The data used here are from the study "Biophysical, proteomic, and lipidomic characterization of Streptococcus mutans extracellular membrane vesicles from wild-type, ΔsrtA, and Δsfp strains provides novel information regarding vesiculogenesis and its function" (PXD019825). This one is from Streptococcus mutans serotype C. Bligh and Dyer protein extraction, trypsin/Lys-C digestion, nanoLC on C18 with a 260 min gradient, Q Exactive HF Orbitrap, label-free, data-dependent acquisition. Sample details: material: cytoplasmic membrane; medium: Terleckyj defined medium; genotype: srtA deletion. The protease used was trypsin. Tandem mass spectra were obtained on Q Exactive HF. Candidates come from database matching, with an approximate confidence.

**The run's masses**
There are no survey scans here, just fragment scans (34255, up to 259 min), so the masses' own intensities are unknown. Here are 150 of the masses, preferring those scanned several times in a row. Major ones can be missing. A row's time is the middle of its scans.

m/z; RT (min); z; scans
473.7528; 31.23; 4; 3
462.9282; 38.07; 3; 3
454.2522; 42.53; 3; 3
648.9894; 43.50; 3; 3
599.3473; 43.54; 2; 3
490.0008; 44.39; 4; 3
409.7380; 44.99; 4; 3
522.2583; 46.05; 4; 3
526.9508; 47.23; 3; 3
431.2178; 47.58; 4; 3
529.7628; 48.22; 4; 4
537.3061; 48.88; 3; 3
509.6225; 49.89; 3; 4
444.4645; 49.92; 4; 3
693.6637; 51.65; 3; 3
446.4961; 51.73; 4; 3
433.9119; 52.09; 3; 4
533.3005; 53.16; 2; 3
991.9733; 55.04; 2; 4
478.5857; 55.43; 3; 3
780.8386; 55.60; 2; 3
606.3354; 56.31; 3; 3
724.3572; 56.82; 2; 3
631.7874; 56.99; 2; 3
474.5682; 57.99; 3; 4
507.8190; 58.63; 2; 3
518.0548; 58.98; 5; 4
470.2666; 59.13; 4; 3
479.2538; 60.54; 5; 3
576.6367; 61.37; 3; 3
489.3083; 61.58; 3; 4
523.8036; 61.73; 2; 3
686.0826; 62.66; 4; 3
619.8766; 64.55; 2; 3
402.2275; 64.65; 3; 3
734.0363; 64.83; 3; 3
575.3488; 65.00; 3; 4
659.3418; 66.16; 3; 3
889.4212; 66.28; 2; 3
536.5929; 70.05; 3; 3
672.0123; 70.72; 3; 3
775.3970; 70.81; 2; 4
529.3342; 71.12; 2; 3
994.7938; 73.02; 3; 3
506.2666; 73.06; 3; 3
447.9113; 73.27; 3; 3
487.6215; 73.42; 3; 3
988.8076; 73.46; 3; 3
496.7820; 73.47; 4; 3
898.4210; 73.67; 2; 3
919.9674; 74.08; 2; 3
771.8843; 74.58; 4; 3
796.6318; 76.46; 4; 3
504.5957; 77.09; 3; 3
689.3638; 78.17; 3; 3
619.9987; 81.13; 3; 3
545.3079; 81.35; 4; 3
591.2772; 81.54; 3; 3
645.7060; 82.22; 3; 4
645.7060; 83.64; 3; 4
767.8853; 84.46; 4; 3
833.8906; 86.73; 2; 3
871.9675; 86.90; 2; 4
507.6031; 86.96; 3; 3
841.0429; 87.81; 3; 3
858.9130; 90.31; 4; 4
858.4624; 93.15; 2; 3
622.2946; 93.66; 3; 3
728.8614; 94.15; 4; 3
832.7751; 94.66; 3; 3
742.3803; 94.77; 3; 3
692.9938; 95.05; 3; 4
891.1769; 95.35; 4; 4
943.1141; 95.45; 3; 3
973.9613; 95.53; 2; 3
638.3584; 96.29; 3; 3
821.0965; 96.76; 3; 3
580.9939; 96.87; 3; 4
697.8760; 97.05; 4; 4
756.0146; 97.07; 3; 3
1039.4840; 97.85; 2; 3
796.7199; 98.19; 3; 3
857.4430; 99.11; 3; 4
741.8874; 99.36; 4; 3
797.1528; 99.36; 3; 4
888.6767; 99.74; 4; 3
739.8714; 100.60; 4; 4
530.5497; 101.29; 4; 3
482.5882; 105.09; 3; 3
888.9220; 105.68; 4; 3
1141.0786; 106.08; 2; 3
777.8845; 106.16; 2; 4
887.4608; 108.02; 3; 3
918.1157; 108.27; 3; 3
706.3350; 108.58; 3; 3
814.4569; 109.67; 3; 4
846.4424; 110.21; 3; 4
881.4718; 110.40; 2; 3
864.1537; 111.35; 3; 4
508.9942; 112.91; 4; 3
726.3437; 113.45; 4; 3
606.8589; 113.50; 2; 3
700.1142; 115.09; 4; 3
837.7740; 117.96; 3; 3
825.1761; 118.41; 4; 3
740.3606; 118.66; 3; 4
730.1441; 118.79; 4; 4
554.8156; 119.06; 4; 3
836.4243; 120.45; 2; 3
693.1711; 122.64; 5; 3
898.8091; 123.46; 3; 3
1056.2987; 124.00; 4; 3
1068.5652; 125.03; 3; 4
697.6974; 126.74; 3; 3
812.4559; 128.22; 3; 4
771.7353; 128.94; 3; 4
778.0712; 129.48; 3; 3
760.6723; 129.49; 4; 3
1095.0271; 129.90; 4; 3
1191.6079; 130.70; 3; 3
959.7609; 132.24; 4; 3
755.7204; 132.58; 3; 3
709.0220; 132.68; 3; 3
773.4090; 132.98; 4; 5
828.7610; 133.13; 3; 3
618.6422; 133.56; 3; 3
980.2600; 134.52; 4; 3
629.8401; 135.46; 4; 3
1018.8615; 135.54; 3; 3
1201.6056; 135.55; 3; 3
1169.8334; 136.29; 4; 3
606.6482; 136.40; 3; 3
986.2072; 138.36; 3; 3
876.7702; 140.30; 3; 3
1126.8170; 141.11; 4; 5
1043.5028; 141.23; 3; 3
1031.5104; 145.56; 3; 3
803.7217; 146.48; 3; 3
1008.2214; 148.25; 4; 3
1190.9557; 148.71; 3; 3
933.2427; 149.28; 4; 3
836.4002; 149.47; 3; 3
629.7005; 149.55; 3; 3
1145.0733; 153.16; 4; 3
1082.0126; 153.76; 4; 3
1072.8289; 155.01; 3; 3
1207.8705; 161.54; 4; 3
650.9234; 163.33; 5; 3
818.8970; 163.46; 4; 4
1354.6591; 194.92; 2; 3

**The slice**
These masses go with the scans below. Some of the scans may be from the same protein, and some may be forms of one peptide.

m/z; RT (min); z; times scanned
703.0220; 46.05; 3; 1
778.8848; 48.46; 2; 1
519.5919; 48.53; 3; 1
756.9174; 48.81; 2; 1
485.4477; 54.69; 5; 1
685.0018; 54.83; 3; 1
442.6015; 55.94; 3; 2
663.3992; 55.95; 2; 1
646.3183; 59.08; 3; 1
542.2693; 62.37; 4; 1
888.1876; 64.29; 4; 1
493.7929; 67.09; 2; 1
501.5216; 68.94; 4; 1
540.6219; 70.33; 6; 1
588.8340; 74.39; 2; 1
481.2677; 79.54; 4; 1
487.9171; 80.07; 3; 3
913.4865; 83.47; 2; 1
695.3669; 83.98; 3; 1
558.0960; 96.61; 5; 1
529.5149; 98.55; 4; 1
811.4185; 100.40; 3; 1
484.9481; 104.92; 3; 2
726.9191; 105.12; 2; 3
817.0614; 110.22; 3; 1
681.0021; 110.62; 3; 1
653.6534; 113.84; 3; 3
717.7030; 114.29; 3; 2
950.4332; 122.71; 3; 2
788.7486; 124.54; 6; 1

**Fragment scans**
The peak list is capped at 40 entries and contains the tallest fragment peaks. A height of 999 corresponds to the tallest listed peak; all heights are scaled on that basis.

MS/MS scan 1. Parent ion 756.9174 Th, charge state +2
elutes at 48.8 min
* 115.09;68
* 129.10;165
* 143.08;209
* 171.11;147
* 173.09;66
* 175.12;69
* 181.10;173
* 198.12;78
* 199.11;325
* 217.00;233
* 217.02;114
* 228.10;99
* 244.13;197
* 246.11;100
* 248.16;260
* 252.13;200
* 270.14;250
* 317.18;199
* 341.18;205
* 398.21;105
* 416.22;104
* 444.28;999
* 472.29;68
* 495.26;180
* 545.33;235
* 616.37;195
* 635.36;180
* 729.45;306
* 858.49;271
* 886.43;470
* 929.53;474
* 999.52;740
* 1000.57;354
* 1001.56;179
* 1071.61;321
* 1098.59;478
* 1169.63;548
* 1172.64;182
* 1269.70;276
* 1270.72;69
Suggested sequence: AATPTAAAELATPVTK
P(correct): 99%
Assigned peaks: 248.16 = y2; 444.28 = y4; 545.33 = y5; 616.37 = y6; 729.45 = y7; 858.49 = y8; 929.53 = y9; 1000.57 = y10; 1071.61 = y11; 1172.64 = y12; 1269.70 = y13; 635.36 = y13++; 143.08 = b2; 244.13 = b3; 341.18 = b4; 129.10 = y1-H2O; 495.26 = b6-H2O; 115.09 = a2; 171.11 = int TP-CO; 173.09 = int AT; 181.10 = int TP-H2O; 199.11 = int TP; 252.13 = int ATP-H2O; 270.14 = int ATP
Likely also present: TSGVAVIEGNNPSLR (2+), giving 175.12 = y1; 246.11 = b3; 416.22 = b5; 472.29 = y4; 886.43 = y8; 999.52 = y9; 1098.59 = y10; 1169.63 = y11

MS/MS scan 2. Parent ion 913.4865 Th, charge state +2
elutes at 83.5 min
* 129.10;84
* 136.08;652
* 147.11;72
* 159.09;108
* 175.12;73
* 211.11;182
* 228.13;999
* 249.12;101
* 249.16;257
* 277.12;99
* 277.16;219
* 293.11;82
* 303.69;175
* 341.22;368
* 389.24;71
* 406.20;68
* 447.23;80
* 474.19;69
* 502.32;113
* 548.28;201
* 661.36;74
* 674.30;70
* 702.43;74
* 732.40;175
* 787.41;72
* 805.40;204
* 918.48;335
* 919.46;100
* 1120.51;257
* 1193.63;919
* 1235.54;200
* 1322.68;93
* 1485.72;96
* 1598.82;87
Suggested sequence: VQLYEPSGSYSIIIEK
P(correct): 99%
Assigned peaks: 147.11 = y1; 389.24 = y3; 502.32 = y4; 702.43 = y6; 1193.63 = y11; 1322.68 = y12; 1598.82 = y14; 228.13 = b2; 341.22 = b3; 129.10 = y1-H2O; 211.11 = b2-NH3; 249.16 = int LY-CO; 277.16 = int LY; 293.11 = int YE; 406.20 = int LYE; 136.08 = immonium Y

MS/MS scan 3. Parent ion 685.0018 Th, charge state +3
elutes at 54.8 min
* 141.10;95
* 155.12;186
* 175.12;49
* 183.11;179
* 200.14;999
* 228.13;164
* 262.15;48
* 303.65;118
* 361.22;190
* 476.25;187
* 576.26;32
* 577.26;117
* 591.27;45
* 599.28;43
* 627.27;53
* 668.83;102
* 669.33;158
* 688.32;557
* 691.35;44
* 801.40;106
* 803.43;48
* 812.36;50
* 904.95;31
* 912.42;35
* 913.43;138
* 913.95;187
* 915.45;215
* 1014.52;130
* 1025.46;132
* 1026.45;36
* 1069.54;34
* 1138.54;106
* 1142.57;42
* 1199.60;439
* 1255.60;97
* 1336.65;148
Suggested sequence: NISDSSLHGQVNLPDDVSR
P(correct): 99%
Assigned peaks: 175.12 = y1; 262.15 = y2; 361.22 = y3; 476.25 = y4; 591.27 = y5; 688.32 = y6; 801.40 = y7; 915.45 = y8; 1014.52 = y9; 1142.57 = y10; 1199.60 = y11; 1336.65 = y12; 668.83 = y12++; 913.43 = y17++; 228.13 = b2; 1138.54 = b11; 200.14 = a2; 669.33 = y12++ iso1

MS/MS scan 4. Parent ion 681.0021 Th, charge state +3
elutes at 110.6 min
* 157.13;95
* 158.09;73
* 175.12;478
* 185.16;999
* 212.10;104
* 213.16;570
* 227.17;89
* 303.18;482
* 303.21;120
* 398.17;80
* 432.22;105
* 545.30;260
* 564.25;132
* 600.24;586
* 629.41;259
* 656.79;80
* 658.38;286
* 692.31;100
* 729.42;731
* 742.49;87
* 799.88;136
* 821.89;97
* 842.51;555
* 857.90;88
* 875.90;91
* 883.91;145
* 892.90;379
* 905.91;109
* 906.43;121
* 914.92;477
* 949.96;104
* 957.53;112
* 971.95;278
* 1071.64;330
Suggested sequence: no reliable match

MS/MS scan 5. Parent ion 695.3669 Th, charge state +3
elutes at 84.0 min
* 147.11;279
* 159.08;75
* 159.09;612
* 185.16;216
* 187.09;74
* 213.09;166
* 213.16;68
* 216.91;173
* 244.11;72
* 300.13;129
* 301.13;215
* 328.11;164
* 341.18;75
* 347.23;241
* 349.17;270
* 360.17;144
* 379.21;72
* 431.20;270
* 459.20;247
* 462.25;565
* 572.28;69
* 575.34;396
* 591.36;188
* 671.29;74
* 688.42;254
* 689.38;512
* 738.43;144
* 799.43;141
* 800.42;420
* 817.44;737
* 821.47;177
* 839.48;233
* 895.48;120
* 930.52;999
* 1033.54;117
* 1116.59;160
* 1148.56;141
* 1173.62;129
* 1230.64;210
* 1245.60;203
Suggested sequence: IVIHQFTPDDTELILSDK
P(correct): 99%
Assigned peaks: 147.11 = y1; 349.17 = y3; 462.25 = y4; 575.34 = y5; 688.42 = y6; 1033.54 = y9; 1148.56 = y10; 213.16 = b2; 591.36 = b5; 738.43 = b6; 839.48 = b7; 821.47 = b7-H2O; 185.16 = a2; 328.11 = int PDD; 379.21 = int IHQ; 671.29 = int PDDTEL

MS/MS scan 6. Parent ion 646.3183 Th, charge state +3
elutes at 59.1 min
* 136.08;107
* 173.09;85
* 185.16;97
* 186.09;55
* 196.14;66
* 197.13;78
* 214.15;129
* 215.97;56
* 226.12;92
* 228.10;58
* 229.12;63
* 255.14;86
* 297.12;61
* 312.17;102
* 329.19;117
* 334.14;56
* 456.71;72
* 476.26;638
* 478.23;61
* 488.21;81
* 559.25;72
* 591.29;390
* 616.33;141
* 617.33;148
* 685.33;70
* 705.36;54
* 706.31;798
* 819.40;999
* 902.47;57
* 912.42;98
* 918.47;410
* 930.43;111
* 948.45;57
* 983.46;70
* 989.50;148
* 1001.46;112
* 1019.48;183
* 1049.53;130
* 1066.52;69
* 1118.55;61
Suggested sequence: EANKPYSGTAVIDDFGPR
P(correct): 90%
Assigned peaks: 329.19 = y3; 476.26 = y4; 591.29 = y5; 706.31 = y6; 819.40 = y7; 918.47 = y8; 989.50 = y9; 948.45 = b9; 1019.48 = b10; 1118.55 = b11; 255.14 = y2-NH3; 312.17 = y3-NH3; 297.12 = b3-H2O; 685.33 = b6-H2O; 930.43 = b9-H2O; 1001.46 = b10-H2O; 173.09 = a2; 186.09 = int AN; 229.12 = int ID; 136.08 = immonium Y

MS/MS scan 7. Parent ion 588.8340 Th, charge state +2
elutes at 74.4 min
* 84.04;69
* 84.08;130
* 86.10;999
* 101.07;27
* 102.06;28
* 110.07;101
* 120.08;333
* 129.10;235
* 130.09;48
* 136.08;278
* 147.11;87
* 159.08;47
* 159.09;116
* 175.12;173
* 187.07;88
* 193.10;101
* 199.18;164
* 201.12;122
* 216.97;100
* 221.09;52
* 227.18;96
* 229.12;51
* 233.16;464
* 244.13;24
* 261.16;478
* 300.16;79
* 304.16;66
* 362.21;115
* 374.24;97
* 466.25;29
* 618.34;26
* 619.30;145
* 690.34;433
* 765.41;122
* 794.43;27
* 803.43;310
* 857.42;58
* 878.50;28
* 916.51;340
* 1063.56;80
Suggested sequence: IFLIASVEER
P(correct): 99%
Assigned peaks: 175.12 = y1; 304.16 = y2; 619.30 = y5; 690.34 = y6; 803.43 = y7; 916.51 = y8; 261.16 = b2; 374.24 = b3; 233.16 = a2; 159.08 = int AS; 199.18 = int LI-CO; 201.12 = int VE-CO; 227.18 = int LI; 229.12 = int VE; 84.04 = immonium E-H2O; 86.10 = immonium L/I; 102.06 = immonium E; 120.08 = immonium F
Likely also present: GELIFTAADIK (2+), giving 147.11 = y1; 187.07 = b2; 300.16 = b3; 618.34 = y6; 765.41 = y7; 878.50 = y8

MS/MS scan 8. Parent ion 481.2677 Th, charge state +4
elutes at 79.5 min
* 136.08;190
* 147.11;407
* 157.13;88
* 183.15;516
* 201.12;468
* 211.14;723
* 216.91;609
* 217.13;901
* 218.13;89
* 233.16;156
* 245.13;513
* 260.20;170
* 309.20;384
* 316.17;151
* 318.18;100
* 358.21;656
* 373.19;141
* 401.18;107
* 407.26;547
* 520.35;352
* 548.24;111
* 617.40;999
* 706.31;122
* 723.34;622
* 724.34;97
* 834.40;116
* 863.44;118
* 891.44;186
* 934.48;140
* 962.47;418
Suggested sequence: ERDFTGKPFAGVPLFLK
P(correct): 99%
Assigned peaks: 147.11 = y1; 260.20 = y2; 407.26 = y3; 520.35 = y4; 617.40 = y5; 309.20 = y5++; 401.18 = b3; 548.24 = b4; 706.31 = b6; 834.40 = b7; 373.19 = a3; 316.17 = int PFA; 358.21 = int PLF

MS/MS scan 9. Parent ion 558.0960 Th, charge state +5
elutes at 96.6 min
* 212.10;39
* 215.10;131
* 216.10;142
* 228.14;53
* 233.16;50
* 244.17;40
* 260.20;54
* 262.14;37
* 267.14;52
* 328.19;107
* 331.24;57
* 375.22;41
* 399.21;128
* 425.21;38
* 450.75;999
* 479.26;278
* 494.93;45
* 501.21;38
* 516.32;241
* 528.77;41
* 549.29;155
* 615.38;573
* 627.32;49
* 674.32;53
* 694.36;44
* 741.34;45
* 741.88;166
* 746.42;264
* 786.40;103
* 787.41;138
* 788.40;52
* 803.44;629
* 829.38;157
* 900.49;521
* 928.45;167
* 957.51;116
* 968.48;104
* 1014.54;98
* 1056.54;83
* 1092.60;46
Suggested sequence: LNFIDDLKETIPESIKVSDIDHSR with an M+2 precursor
P(correct): 90%
Assigned peaks: 399.21 = y3; 627.32 = y5; 829.38 = y7; 928.45 = y8; 1056.54 = y9; 528.77 = y9++; 741.88 = y13++; 494.93 = y13+++; 228.14 = b2

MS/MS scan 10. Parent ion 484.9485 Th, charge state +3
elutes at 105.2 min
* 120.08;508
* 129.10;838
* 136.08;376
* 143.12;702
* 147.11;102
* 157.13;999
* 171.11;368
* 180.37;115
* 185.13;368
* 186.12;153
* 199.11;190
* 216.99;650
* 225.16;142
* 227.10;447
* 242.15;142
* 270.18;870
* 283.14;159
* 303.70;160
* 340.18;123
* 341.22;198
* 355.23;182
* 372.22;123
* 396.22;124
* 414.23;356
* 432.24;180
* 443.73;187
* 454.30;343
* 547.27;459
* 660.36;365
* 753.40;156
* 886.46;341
Suggested sequence: QLVIVHGGGFAINK
P(correct): 90%
Assigned peaks: 147.11 = y1; 242.15 = b2; 341.22 = b3; 454.30 = b4; 129.10 = y1-H2O; 120.08 = immonium F

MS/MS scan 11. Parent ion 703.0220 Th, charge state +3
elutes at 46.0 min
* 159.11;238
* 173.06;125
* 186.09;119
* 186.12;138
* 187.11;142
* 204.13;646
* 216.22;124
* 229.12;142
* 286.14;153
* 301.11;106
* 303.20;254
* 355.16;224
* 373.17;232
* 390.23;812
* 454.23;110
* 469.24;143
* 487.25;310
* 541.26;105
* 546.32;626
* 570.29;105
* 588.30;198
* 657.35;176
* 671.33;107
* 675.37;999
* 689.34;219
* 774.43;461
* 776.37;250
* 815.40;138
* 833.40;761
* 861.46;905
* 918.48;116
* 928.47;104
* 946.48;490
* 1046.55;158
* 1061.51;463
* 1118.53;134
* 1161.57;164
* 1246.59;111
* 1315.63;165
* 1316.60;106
Suggested sequence: KGDSVTTSGLDGQSVEGVSVGK
P(correct): 99%
Assigned peaks: 204.13 = y2; 303.20 = y3; 390.23 = y4; 546.32 = y6; 675.37 = y7; 774.43 = y8; 861.46 = y9; 1046.55 = y11; 1161.57 = y12; 186.12 = b2; 487.25 = b5; 588.30 = b6; 689.34 = b7; 776.37 = b8; 833.40 = b9; 946.48 = b10; 1061.51 = b11; 1118.53 = b12; 1246.59 = b13; 187.11 = y2-NH3; 657.35 = y7-H2O; 469.24 = b5-H2O; 570.29 = b6-H2O; 286.14 = b6-NH3++; 671.33 = b7-H2O; 815.40 = b9-H2O; 928.47 = b10-H2O; 1315.63 = b14-H2O; 1316.60 = b14-NH3; 918.48 = a10; 173.06 = int GD; 186.09 = int GQ; 229.12 = int LD; 301.11 = int DGQ; 373.17 = int SGLD

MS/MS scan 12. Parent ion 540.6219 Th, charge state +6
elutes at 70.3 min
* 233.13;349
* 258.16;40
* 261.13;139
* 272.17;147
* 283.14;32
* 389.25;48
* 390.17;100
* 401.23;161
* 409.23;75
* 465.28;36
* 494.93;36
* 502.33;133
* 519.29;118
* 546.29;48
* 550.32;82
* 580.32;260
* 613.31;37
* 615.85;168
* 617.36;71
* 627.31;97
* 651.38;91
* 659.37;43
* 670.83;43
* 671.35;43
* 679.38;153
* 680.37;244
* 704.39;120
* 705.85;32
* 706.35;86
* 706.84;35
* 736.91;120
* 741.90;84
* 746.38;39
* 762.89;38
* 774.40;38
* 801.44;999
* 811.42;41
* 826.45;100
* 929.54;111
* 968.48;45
Suggested sequence: no reliable match

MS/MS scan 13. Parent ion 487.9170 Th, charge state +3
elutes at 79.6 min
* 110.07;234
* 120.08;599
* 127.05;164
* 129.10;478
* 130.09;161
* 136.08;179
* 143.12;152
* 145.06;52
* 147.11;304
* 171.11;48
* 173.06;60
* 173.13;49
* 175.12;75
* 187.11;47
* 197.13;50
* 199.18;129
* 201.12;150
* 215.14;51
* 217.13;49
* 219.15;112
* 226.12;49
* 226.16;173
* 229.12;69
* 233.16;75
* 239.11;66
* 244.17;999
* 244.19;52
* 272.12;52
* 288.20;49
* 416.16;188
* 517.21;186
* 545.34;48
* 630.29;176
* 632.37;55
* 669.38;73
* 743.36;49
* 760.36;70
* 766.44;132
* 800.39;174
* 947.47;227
Suggested sequence: GDVFGILTHYDPK
P(correct): 90%
Assigned peaks: 147.11 = y1; 244.17 = y2; 760.36 = y6; 173.06 = b2; 272.12 = b3; 129.10 = y1-H2O; 130.09 = y1-NH3; 226.16 = y2-H2O; 145.06 = a2; 143.12 = int GI-CO; 171.11 = int GI; 197.13 = int LT-H2O; 215.14 = int LT; 239.11 = int TH; 416.16 = int HYD; 517.21 = int THYD; 110.07 = immonium H; 120.08 = immonium F; 136.08 = immonium Y

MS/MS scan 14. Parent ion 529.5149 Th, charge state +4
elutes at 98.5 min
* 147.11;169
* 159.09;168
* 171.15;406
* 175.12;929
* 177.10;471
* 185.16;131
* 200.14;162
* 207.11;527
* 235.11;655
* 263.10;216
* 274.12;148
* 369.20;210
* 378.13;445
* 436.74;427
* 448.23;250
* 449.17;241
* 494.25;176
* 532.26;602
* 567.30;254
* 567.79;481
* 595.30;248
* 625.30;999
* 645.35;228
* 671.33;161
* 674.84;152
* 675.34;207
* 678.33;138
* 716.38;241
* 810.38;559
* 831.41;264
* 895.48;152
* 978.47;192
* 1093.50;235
Suggested sequence: GFSFTNLVDFDALYGHRR
P(correct): 90%
Assigned peaks: 175.12 = y1; 436.74 = y7++; 494.25 = y8++; 567.79 = y9++; 625.30 = y10++; 674.84 = y11++; 671.33 = y5-NH3; 274.12 = b3-H2O; 177.10 = a2; 378.13 = int DFD; 449.17 = int DFDA; 675.34 = y11++ iso1

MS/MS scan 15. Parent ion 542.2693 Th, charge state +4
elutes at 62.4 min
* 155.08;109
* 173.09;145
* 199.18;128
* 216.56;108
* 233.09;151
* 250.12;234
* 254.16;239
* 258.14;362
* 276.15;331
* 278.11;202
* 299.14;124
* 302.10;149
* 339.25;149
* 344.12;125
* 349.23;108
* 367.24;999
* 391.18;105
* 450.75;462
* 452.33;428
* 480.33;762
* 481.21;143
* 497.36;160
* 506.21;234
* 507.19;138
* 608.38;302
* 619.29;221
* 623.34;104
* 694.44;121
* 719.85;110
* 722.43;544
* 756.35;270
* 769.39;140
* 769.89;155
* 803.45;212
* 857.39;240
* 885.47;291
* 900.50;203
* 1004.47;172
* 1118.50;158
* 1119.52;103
Suggested sequence: RPLIQNYYNFTHIDDEK
P(correct): 99%
Assigned peaks: 276.15 = y2; 391.18 = y3; 506.21 = y4; 619.29 = y5; 756.35 = y6; 1004.47 = y8; 1118.50 = y9; 254.16 = b2; 367.24 = b3; 480.33 = b4; 608.38 = b5; 722.43 = b6; 258.14 = y2-H2O; 349.23 = b3-H2O; 339.25 = a3; 452.33 = a4; 694.44 = a6; 250.12 = int NY-CO; 278.11 = int NY; 481.21 = int HIDD

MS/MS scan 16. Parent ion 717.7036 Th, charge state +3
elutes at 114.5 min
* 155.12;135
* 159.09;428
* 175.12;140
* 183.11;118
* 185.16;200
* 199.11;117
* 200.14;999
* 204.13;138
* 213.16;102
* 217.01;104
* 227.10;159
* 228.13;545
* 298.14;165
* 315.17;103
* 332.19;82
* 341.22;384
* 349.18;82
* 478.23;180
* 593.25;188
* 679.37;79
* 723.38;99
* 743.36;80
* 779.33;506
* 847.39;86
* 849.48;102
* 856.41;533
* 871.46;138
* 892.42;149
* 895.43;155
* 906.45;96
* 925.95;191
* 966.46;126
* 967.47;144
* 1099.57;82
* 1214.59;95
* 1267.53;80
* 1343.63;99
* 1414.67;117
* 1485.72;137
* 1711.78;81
Suggested sequence: unknown

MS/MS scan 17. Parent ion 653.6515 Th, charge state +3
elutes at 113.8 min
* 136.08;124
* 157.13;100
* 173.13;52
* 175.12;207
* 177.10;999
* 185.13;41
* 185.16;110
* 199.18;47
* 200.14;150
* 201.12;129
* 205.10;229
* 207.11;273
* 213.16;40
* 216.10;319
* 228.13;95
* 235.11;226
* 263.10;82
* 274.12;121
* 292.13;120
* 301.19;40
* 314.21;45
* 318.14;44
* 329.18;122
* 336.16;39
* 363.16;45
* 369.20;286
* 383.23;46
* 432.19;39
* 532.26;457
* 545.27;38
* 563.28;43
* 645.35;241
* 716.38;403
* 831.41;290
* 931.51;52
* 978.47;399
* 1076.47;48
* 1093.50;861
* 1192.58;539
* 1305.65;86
Suggested sequence: GFSFTNLVDFDALYGHR
P(correct): 99%
Assigned peaks: 175.12 = y1; 369.20 = y3; 532.26 = y4; 645.35 = y5; 716.38 = y6; 831.41 = y7; 978.47 = y8; 1093.50 = y9; 1192.58 = y10; 1305.65 = y11; 205.10 = b2; 292.13 = b3; 274.12 = b3-H2O; 177.10 = a2; 157.13 = int AL-CO; 185.13 = int AL; 185.16 = int LV-CO; 200.14 = int NL-CO; 207.11 = int FS-CO; 213.16 = int LV; 216.10 = int TN; 228.13 = int NL; 235.11 = int FS; 263.10 = int DF; 318.14 = int SFT-H2O; 329.18 = int TNL; 336.16 = int SFT; 363.16 = int FTN; 136.08 = immonium Y

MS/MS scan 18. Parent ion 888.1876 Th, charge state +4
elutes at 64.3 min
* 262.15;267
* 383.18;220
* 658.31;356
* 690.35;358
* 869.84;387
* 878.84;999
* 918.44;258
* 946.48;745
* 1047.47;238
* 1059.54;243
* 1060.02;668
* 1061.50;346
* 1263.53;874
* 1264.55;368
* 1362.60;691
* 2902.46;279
Suggested sequence: KGDSVTTSGLDGQSVEGVSVGKVVSEENNSNNLSR
P(correct): 60%
Assigned peaks: 262.15 = y2; 690.35 = y6; 918.44 = y8; 1047.47 = y9; 1263.53 = y11; 1362.60 = y12; 1059.54 = y20++; 946.48 = b10; 1061.50 = b11; 658.31 = b14-H2O++

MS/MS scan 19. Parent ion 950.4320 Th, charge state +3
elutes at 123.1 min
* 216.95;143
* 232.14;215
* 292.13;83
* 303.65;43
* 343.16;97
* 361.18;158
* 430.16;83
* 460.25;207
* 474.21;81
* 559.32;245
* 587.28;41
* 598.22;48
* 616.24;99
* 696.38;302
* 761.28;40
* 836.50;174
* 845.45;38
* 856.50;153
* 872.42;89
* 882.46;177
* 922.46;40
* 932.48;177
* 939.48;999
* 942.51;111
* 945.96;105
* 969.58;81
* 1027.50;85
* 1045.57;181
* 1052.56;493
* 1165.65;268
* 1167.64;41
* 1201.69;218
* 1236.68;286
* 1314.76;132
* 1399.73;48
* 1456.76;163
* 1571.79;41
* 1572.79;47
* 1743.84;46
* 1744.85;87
Suggested sequence: none found

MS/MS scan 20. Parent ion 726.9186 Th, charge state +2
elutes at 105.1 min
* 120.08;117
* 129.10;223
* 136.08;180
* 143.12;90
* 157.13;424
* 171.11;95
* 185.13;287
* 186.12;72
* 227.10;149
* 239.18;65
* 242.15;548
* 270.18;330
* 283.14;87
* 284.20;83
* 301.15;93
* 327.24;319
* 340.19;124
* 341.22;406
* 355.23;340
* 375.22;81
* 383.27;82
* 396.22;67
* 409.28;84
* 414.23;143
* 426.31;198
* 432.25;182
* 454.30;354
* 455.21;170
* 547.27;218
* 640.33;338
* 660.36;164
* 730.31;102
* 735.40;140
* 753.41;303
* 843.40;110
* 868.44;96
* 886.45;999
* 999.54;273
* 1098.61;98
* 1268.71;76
The same neutral mass as scan 10, at another charge and at about the same time. Recurring here: that scan's b2, b3 and b4.
Suggested sequence: QLVIVHGGGFAINK
P(correct): 60%
Assigned peaks: 999.54 = y10; 242.15 = b2; 341.22 = b3; 454.30 = b4; 129.10 = y1-H2O; 426.31 = a4; 120.08 = immonium F

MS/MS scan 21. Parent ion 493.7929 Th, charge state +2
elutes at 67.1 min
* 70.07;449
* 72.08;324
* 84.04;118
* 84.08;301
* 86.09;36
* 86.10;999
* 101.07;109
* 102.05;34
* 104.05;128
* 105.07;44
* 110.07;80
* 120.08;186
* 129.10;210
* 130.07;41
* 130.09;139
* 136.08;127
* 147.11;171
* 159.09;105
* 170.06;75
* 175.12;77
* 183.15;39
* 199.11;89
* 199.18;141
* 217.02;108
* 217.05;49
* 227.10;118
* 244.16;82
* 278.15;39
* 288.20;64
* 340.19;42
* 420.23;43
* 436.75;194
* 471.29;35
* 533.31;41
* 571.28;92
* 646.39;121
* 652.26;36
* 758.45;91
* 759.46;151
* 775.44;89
Suggested sequence: LPEIIAAMK with an M+1 precursor
P(correct): 99%
Assigned peaks: 147.11 = y1; 278.15 = y2; 420.23 = y4; 533.31 = y5; 646.39 = y6; 775.44 = y7; 436.75 = y8++; 340.19 = b3; 129.10 = y1-H2O; 130.09 = y1-NH3; 183.15 = a2; 199.11 = int PE-CO; 227.10 = int PE; 70.07 = immonium P; 84.04 = immonium E-H2O; 84.08 = immonium K-NH3; 86.10 = immonium L/I; 102.05 = immonium E; 104.05 = immonium M

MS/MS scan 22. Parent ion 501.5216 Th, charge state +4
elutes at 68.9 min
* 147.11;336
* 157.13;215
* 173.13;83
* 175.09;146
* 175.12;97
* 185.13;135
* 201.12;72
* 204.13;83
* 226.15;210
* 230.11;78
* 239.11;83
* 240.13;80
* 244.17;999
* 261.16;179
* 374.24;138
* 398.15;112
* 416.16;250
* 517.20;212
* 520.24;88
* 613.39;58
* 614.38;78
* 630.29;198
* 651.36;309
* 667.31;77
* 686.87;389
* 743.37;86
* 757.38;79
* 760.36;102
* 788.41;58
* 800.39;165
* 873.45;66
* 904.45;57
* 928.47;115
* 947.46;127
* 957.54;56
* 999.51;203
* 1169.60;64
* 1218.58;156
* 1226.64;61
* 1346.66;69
Against scan 13, the neutral mass is about 541.33 Da heavier. Recurring here: that scan's y1, y2 and y6.
Suggested sequence: IATQKGDVFGILTHYDPK
P(correct): 90%
Assigned peaks: 147.11 = y1; 244.17 = y2; 760.36 = y6; 873.45 = y7; 185.13 = b2; 226.15 = y2-H2O; 157.13 = a2; 416.16 = int HYD; 517.20 = int THYD

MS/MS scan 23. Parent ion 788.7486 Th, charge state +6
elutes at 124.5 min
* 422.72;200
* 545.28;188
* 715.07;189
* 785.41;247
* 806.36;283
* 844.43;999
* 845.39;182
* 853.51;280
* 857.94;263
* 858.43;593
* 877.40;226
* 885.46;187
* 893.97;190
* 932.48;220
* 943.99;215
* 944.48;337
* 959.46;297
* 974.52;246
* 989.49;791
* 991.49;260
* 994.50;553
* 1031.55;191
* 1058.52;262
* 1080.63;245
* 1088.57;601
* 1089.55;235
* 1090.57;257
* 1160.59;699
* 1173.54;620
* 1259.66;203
Suggested sequence: no peptide assigned

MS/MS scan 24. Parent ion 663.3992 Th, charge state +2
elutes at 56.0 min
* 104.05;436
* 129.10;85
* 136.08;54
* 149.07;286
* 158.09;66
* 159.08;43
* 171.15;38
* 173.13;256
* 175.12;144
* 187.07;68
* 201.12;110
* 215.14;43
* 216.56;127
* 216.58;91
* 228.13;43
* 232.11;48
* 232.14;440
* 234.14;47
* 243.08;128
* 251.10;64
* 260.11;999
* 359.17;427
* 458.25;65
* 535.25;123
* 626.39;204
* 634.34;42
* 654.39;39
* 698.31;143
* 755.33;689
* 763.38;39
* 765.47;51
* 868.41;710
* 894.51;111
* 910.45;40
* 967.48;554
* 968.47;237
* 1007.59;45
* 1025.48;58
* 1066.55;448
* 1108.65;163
Suggested sequence: SITLERPALLGR
P(correct): 90%
Assigned peaks: 175.12 = y1; 232.14 = y2; 626.39 = y6; 201.12 = b2; 158.09 = y1-NH3; 765.47 = y7-NH3; 894.51 = y8-NH3; 1007.59 = y9-NH3; 1108.65 = y10-NH3; 173.13 = a2; 654.39 = precursor-H2O++
Likely also present: MQVVLGYSTDGR (2+), giving 260.11 = b2; 359.17 = b3; 458.25 = b4; 535.25 = y5; 698.31 = y6; 755.33 = y7; 868.41 = y8; 967.48 = y9; 1066.55 = y10

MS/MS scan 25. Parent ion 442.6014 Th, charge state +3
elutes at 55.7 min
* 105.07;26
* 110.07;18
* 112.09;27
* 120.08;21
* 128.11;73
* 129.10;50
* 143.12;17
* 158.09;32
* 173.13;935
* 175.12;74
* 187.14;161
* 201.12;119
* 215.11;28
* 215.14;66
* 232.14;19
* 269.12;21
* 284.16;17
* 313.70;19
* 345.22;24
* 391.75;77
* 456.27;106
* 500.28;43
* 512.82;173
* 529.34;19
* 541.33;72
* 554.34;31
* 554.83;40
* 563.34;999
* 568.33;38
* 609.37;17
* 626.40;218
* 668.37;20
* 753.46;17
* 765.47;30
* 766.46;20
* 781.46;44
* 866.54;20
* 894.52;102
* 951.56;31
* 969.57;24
The same neutral mass as scan 24, in a different charge state and at about the same time. Shared peaks include that scan's b2, y1, y2 and y6.
Suggested sequence: SITLERPALLGR
P(correct): 99%
Assigned peaks: 175.12 = y1; 232.14 = y2; 345.22 = y3; 529.34 = y5; 626.40 = y6; 313.70 = y6++; 391.75 = y7++; 456.27 = y8++; 512.82 = y9++; 563.34 = y10++; 201.12 = b2; 158.09 = y1-NH3; 215.11 = y2-NH3; 609.37 = y6-NH3; 765.47 = y7-NH3; 894.52 = y8-NH3; 554.34 = y10-H2O++; 554.83 = y10-NH3++; 284.16 = b3-H2O; 173.13 = a2; 187.14 = int IT-CO; 215.14 = int IT; 500.28 = int TLER; 112.09 = immonium R-NH3

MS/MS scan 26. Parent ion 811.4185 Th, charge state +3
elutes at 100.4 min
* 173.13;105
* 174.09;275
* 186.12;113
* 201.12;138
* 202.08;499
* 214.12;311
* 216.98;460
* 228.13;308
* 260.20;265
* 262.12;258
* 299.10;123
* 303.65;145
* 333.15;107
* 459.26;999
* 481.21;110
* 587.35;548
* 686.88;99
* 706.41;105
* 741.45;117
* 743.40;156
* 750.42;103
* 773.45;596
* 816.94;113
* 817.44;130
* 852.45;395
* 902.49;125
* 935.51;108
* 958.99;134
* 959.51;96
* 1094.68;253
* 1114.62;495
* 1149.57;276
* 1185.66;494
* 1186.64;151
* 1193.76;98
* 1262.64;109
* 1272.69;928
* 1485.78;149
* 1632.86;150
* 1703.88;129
Suggested sequence: not identified

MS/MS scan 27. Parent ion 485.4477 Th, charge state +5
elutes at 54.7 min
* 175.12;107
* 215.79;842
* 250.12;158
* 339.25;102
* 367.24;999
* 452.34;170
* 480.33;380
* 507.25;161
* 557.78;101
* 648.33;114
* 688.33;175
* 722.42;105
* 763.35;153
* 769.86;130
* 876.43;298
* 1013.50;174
Against scan 15, this peptide measures about 257.15 Da heavier. Shared peaks include scan 15's b3, b4 and b6. Moved by the same mass: that scan's y3 to 648.33 (y5 here), y4 to 763.35 (y6 here), y5 to 876.43 (y7 here), y6 to 1013.50 (y8 here).
Suggested sequence: RPLIQNYYNFTHIDDEKTR
P(correct): 99%
Assigned peaks: 175.12 = y1; 648.33 = y5; 763.35 = y6; 876.43 = y7; 1013.50 = y8; 507.25 = y8++; 557.78 = y9++; 688.33 = y11++; 769.86 = y12++; 367.24 = b3; 480.33 = b4; 722.42 = b6; 339.25 = a3; 452.34 = a4

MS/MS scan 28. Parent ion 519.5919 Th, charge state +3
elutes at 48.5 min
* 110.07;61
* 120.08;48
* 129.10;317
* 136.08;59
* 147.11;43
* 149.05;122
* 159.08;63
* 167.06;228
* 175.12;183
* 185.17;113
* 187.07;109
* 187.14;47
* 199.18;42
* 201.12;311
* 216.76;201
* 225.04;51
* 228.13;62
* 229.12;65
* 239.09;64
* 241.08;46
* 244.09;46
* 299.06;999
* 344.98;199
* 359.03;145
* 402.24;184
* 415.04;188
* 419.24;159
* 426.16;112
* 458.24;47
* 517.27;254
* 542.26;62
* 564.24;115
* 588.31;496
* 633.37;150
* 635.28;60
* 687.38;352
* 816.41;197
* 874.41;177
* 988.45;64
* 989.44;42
Suggested sequence: VQGEGAAQEVADNIR
P(correct): 99%
Assigned peaks: 175.12 = y1; 402.24 = y3; 517.27 = y4; 588.31 = y5; 687.38 = y6; 816.41 = y7; 228.13 = b2; 542.26 = b6; 244.09 = int GEG
Likely also present: RYDEATGETLLMR (3+), giving 419.24 = y3; 564.24 = b4; 633.37 = y5; 635.28 = b5

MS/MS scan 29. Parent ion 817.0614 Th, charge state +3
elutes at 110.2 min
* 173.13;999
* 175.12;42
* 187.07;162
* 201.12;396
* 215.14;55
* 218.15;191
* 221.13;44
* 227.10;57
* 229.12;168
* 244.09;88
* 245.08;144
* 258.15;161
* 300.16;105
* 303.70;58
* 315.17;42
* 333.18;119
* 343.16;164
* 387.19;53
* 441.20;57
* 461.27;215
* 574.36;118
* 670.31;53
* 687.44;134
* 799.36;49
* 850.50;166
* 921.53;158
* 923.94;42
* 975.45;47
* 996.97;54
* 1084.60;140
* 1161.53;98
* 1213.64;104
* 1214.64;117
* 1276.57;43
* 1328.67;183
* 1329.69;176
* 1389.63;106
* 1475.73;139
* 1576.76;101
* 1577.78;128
Suggested sequence: SLGELDEETFDEYAYLIKDAK
P(correct): 99%
Assigned peaks: 218.15 = y2; 333.18 = y3; 461.27 = y4; 574.36 = y5; 687.44 = y6; 850.50 = y7; 921.53 = y8; 1084.60 = y9; 1213.64 = y10; 1328.67 = y11; 1475.73 = y12; 1576.76 = y13; 975.45 = y16++; 201.12 = b2; 258.15 = b3; 387.19 = b4; 315.17 = y3-H2O; 173.13 = a2; 187.07 = int GE; 229.12 = int LD; 245.08 = int DE; 300.16 = int LGE; 1214.64 = y10 iso1

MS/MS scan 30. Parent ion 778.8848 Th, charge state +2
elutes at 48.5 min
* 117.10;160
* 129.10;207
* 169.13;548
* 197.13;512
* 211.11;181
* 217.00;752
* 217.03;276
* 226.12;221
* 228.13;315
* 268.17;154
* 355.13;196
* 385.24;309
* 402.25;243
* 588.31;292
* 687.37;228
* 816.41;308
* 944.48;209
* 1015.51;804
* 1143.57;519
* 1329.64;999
Same neutral mass as scan 28, at another charge and at about the same time. Recurring here: scan 28's b2, y3, y5, y6 and y7.
Suggested sequence: VQGEGAAQEVADNIR
P(correct): 99%
Assigned peaks: 402.25 = y3; 588.31 = y5; 687.37 = y6; 816.41 = y7; 944.48 = y8; 1015.51 = y9; 1143.57 = y11; 1329.64 = y13; 228.13 = b2; 211.11 = b2-NH3

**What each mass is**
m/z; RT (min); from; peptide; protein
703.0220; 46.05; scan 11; KGDSVTTSGLDGQSVEGVSVGK; mreC
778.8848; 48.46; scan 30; VQGEGAAQEVADNIR; xseA
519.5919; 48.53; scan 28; VQGEGAAQEVADNIR; xseA
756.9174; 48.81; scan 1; AATPTAAAELATPVTK; xseA
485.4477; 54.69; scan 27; RPLIQNYYNFTHIDDEKTR; Protease (Q8DUX5)
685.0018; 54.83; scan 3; NISDSSLHGQVNLPDDVSR; Amidase (A0AAX1K3M6)
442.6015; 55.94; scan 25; SITLERPALLGR; deoB
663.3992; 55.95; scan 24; SITLERPALLGR; deoB
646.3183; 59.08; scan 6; EANKPYSGTAVIDDFGPR; deoB
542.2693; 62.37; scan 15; RPLIQNYYNFTHIDDEK; Protease (Q8DUX5)
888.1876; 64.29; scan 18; KGDSVTTSGLDGQSVEGVSVGKVVSEENNSNNLSR (uncertain); mreC, if the peptide is right
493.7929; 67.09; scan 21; LPEIIAAMK with an M+1 precursor; deoB
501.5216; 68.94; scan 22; IATQKGDVFGILTHYDPK; mreC
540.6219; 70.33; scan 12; no label; -
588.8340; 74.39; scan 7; IFLIASVEER; cmk
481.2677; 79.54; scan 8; ERDFTGKPFAGVPLFLK; Amidase (A0AAX1K3M6)
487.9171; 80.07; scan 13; GDVFGILTHYDPK; mreC
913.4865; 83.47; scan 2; VQLYEPSGSYSIIIEK; xseA
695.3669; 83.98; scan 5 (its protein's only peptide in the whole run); IVIHQFTPDDTELILSDK; Nucleoid-associated protein (A0AAX1K402) (rests on one peptide)
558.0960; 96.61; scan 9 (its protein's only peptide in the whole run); LNFIDDLKETIPESIKVSDIDHSR with an M+2 precursor; Nucleoid-associated protein (A0AAX1K402) (rests on one peptide)
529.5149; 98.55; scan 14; GFSFTNLVDFDALYGHRR; deoB
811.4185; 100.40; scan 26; no label; -
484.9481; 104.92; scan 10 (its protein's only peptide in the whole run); QLVIVHGGGFAINK; argB (rests on one peptide)
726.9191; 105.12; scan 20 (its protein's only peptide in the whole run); QLVIVHGGGFAINK (uncertain); argB, if the peptide is right (rests on one peptide)
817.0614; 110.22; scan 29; SLGELDEETFDEYAYLIKDAK; galK
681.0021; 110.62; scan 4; no label; -
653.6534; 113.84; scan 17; GFSFTNLVDFDALYGHR; deoB
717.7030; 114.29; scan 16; no label; -
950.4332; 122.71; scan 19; no label; -
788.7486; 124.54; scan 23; no label; -

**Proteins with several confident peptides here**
- Scans 1, 2, 28 and 30: 3 peptides of Exodeoxyribonuclease 7 large subunit (xseA, Q8DVB5). These scans cover residues 82-97, 172-186 and 249-264 of its 447 residues.
- Scans 3 and 8: 2 peptides of Amidase (IGS65_002230, A0AAX1K3M6). These scans cover residues 55-71 and 124-142 of its 480 residues.
- Scans 5 and 9: 2 peptides of Nucleoid-associated protein (IGS65_002840, A0AAX1K402). These scans cover residues 9-26 and 248-271 of its 325 residues.
- Scans 6, 14, 17, 21, 24 and 25: 5 peptides of Phosphopentomutase (deoB, Q8DTU0). These scans cover residues 134-151, 191-202, 288-305 and 321-329 of its 403 residues.
- Scans 11, 13 and 22: 3 peptides of Cell shape-determining protein MreC (mreC, A0AAX1K1D3). These scans cover residues 183-200 and 217-238 of its 272 residues. Scan 18 may belong here too.
- Scans 15 and 27: 2 peptides of Protease (SMU_759, Q8DUX5). These scans cover residues 174-192 of its 308 residues.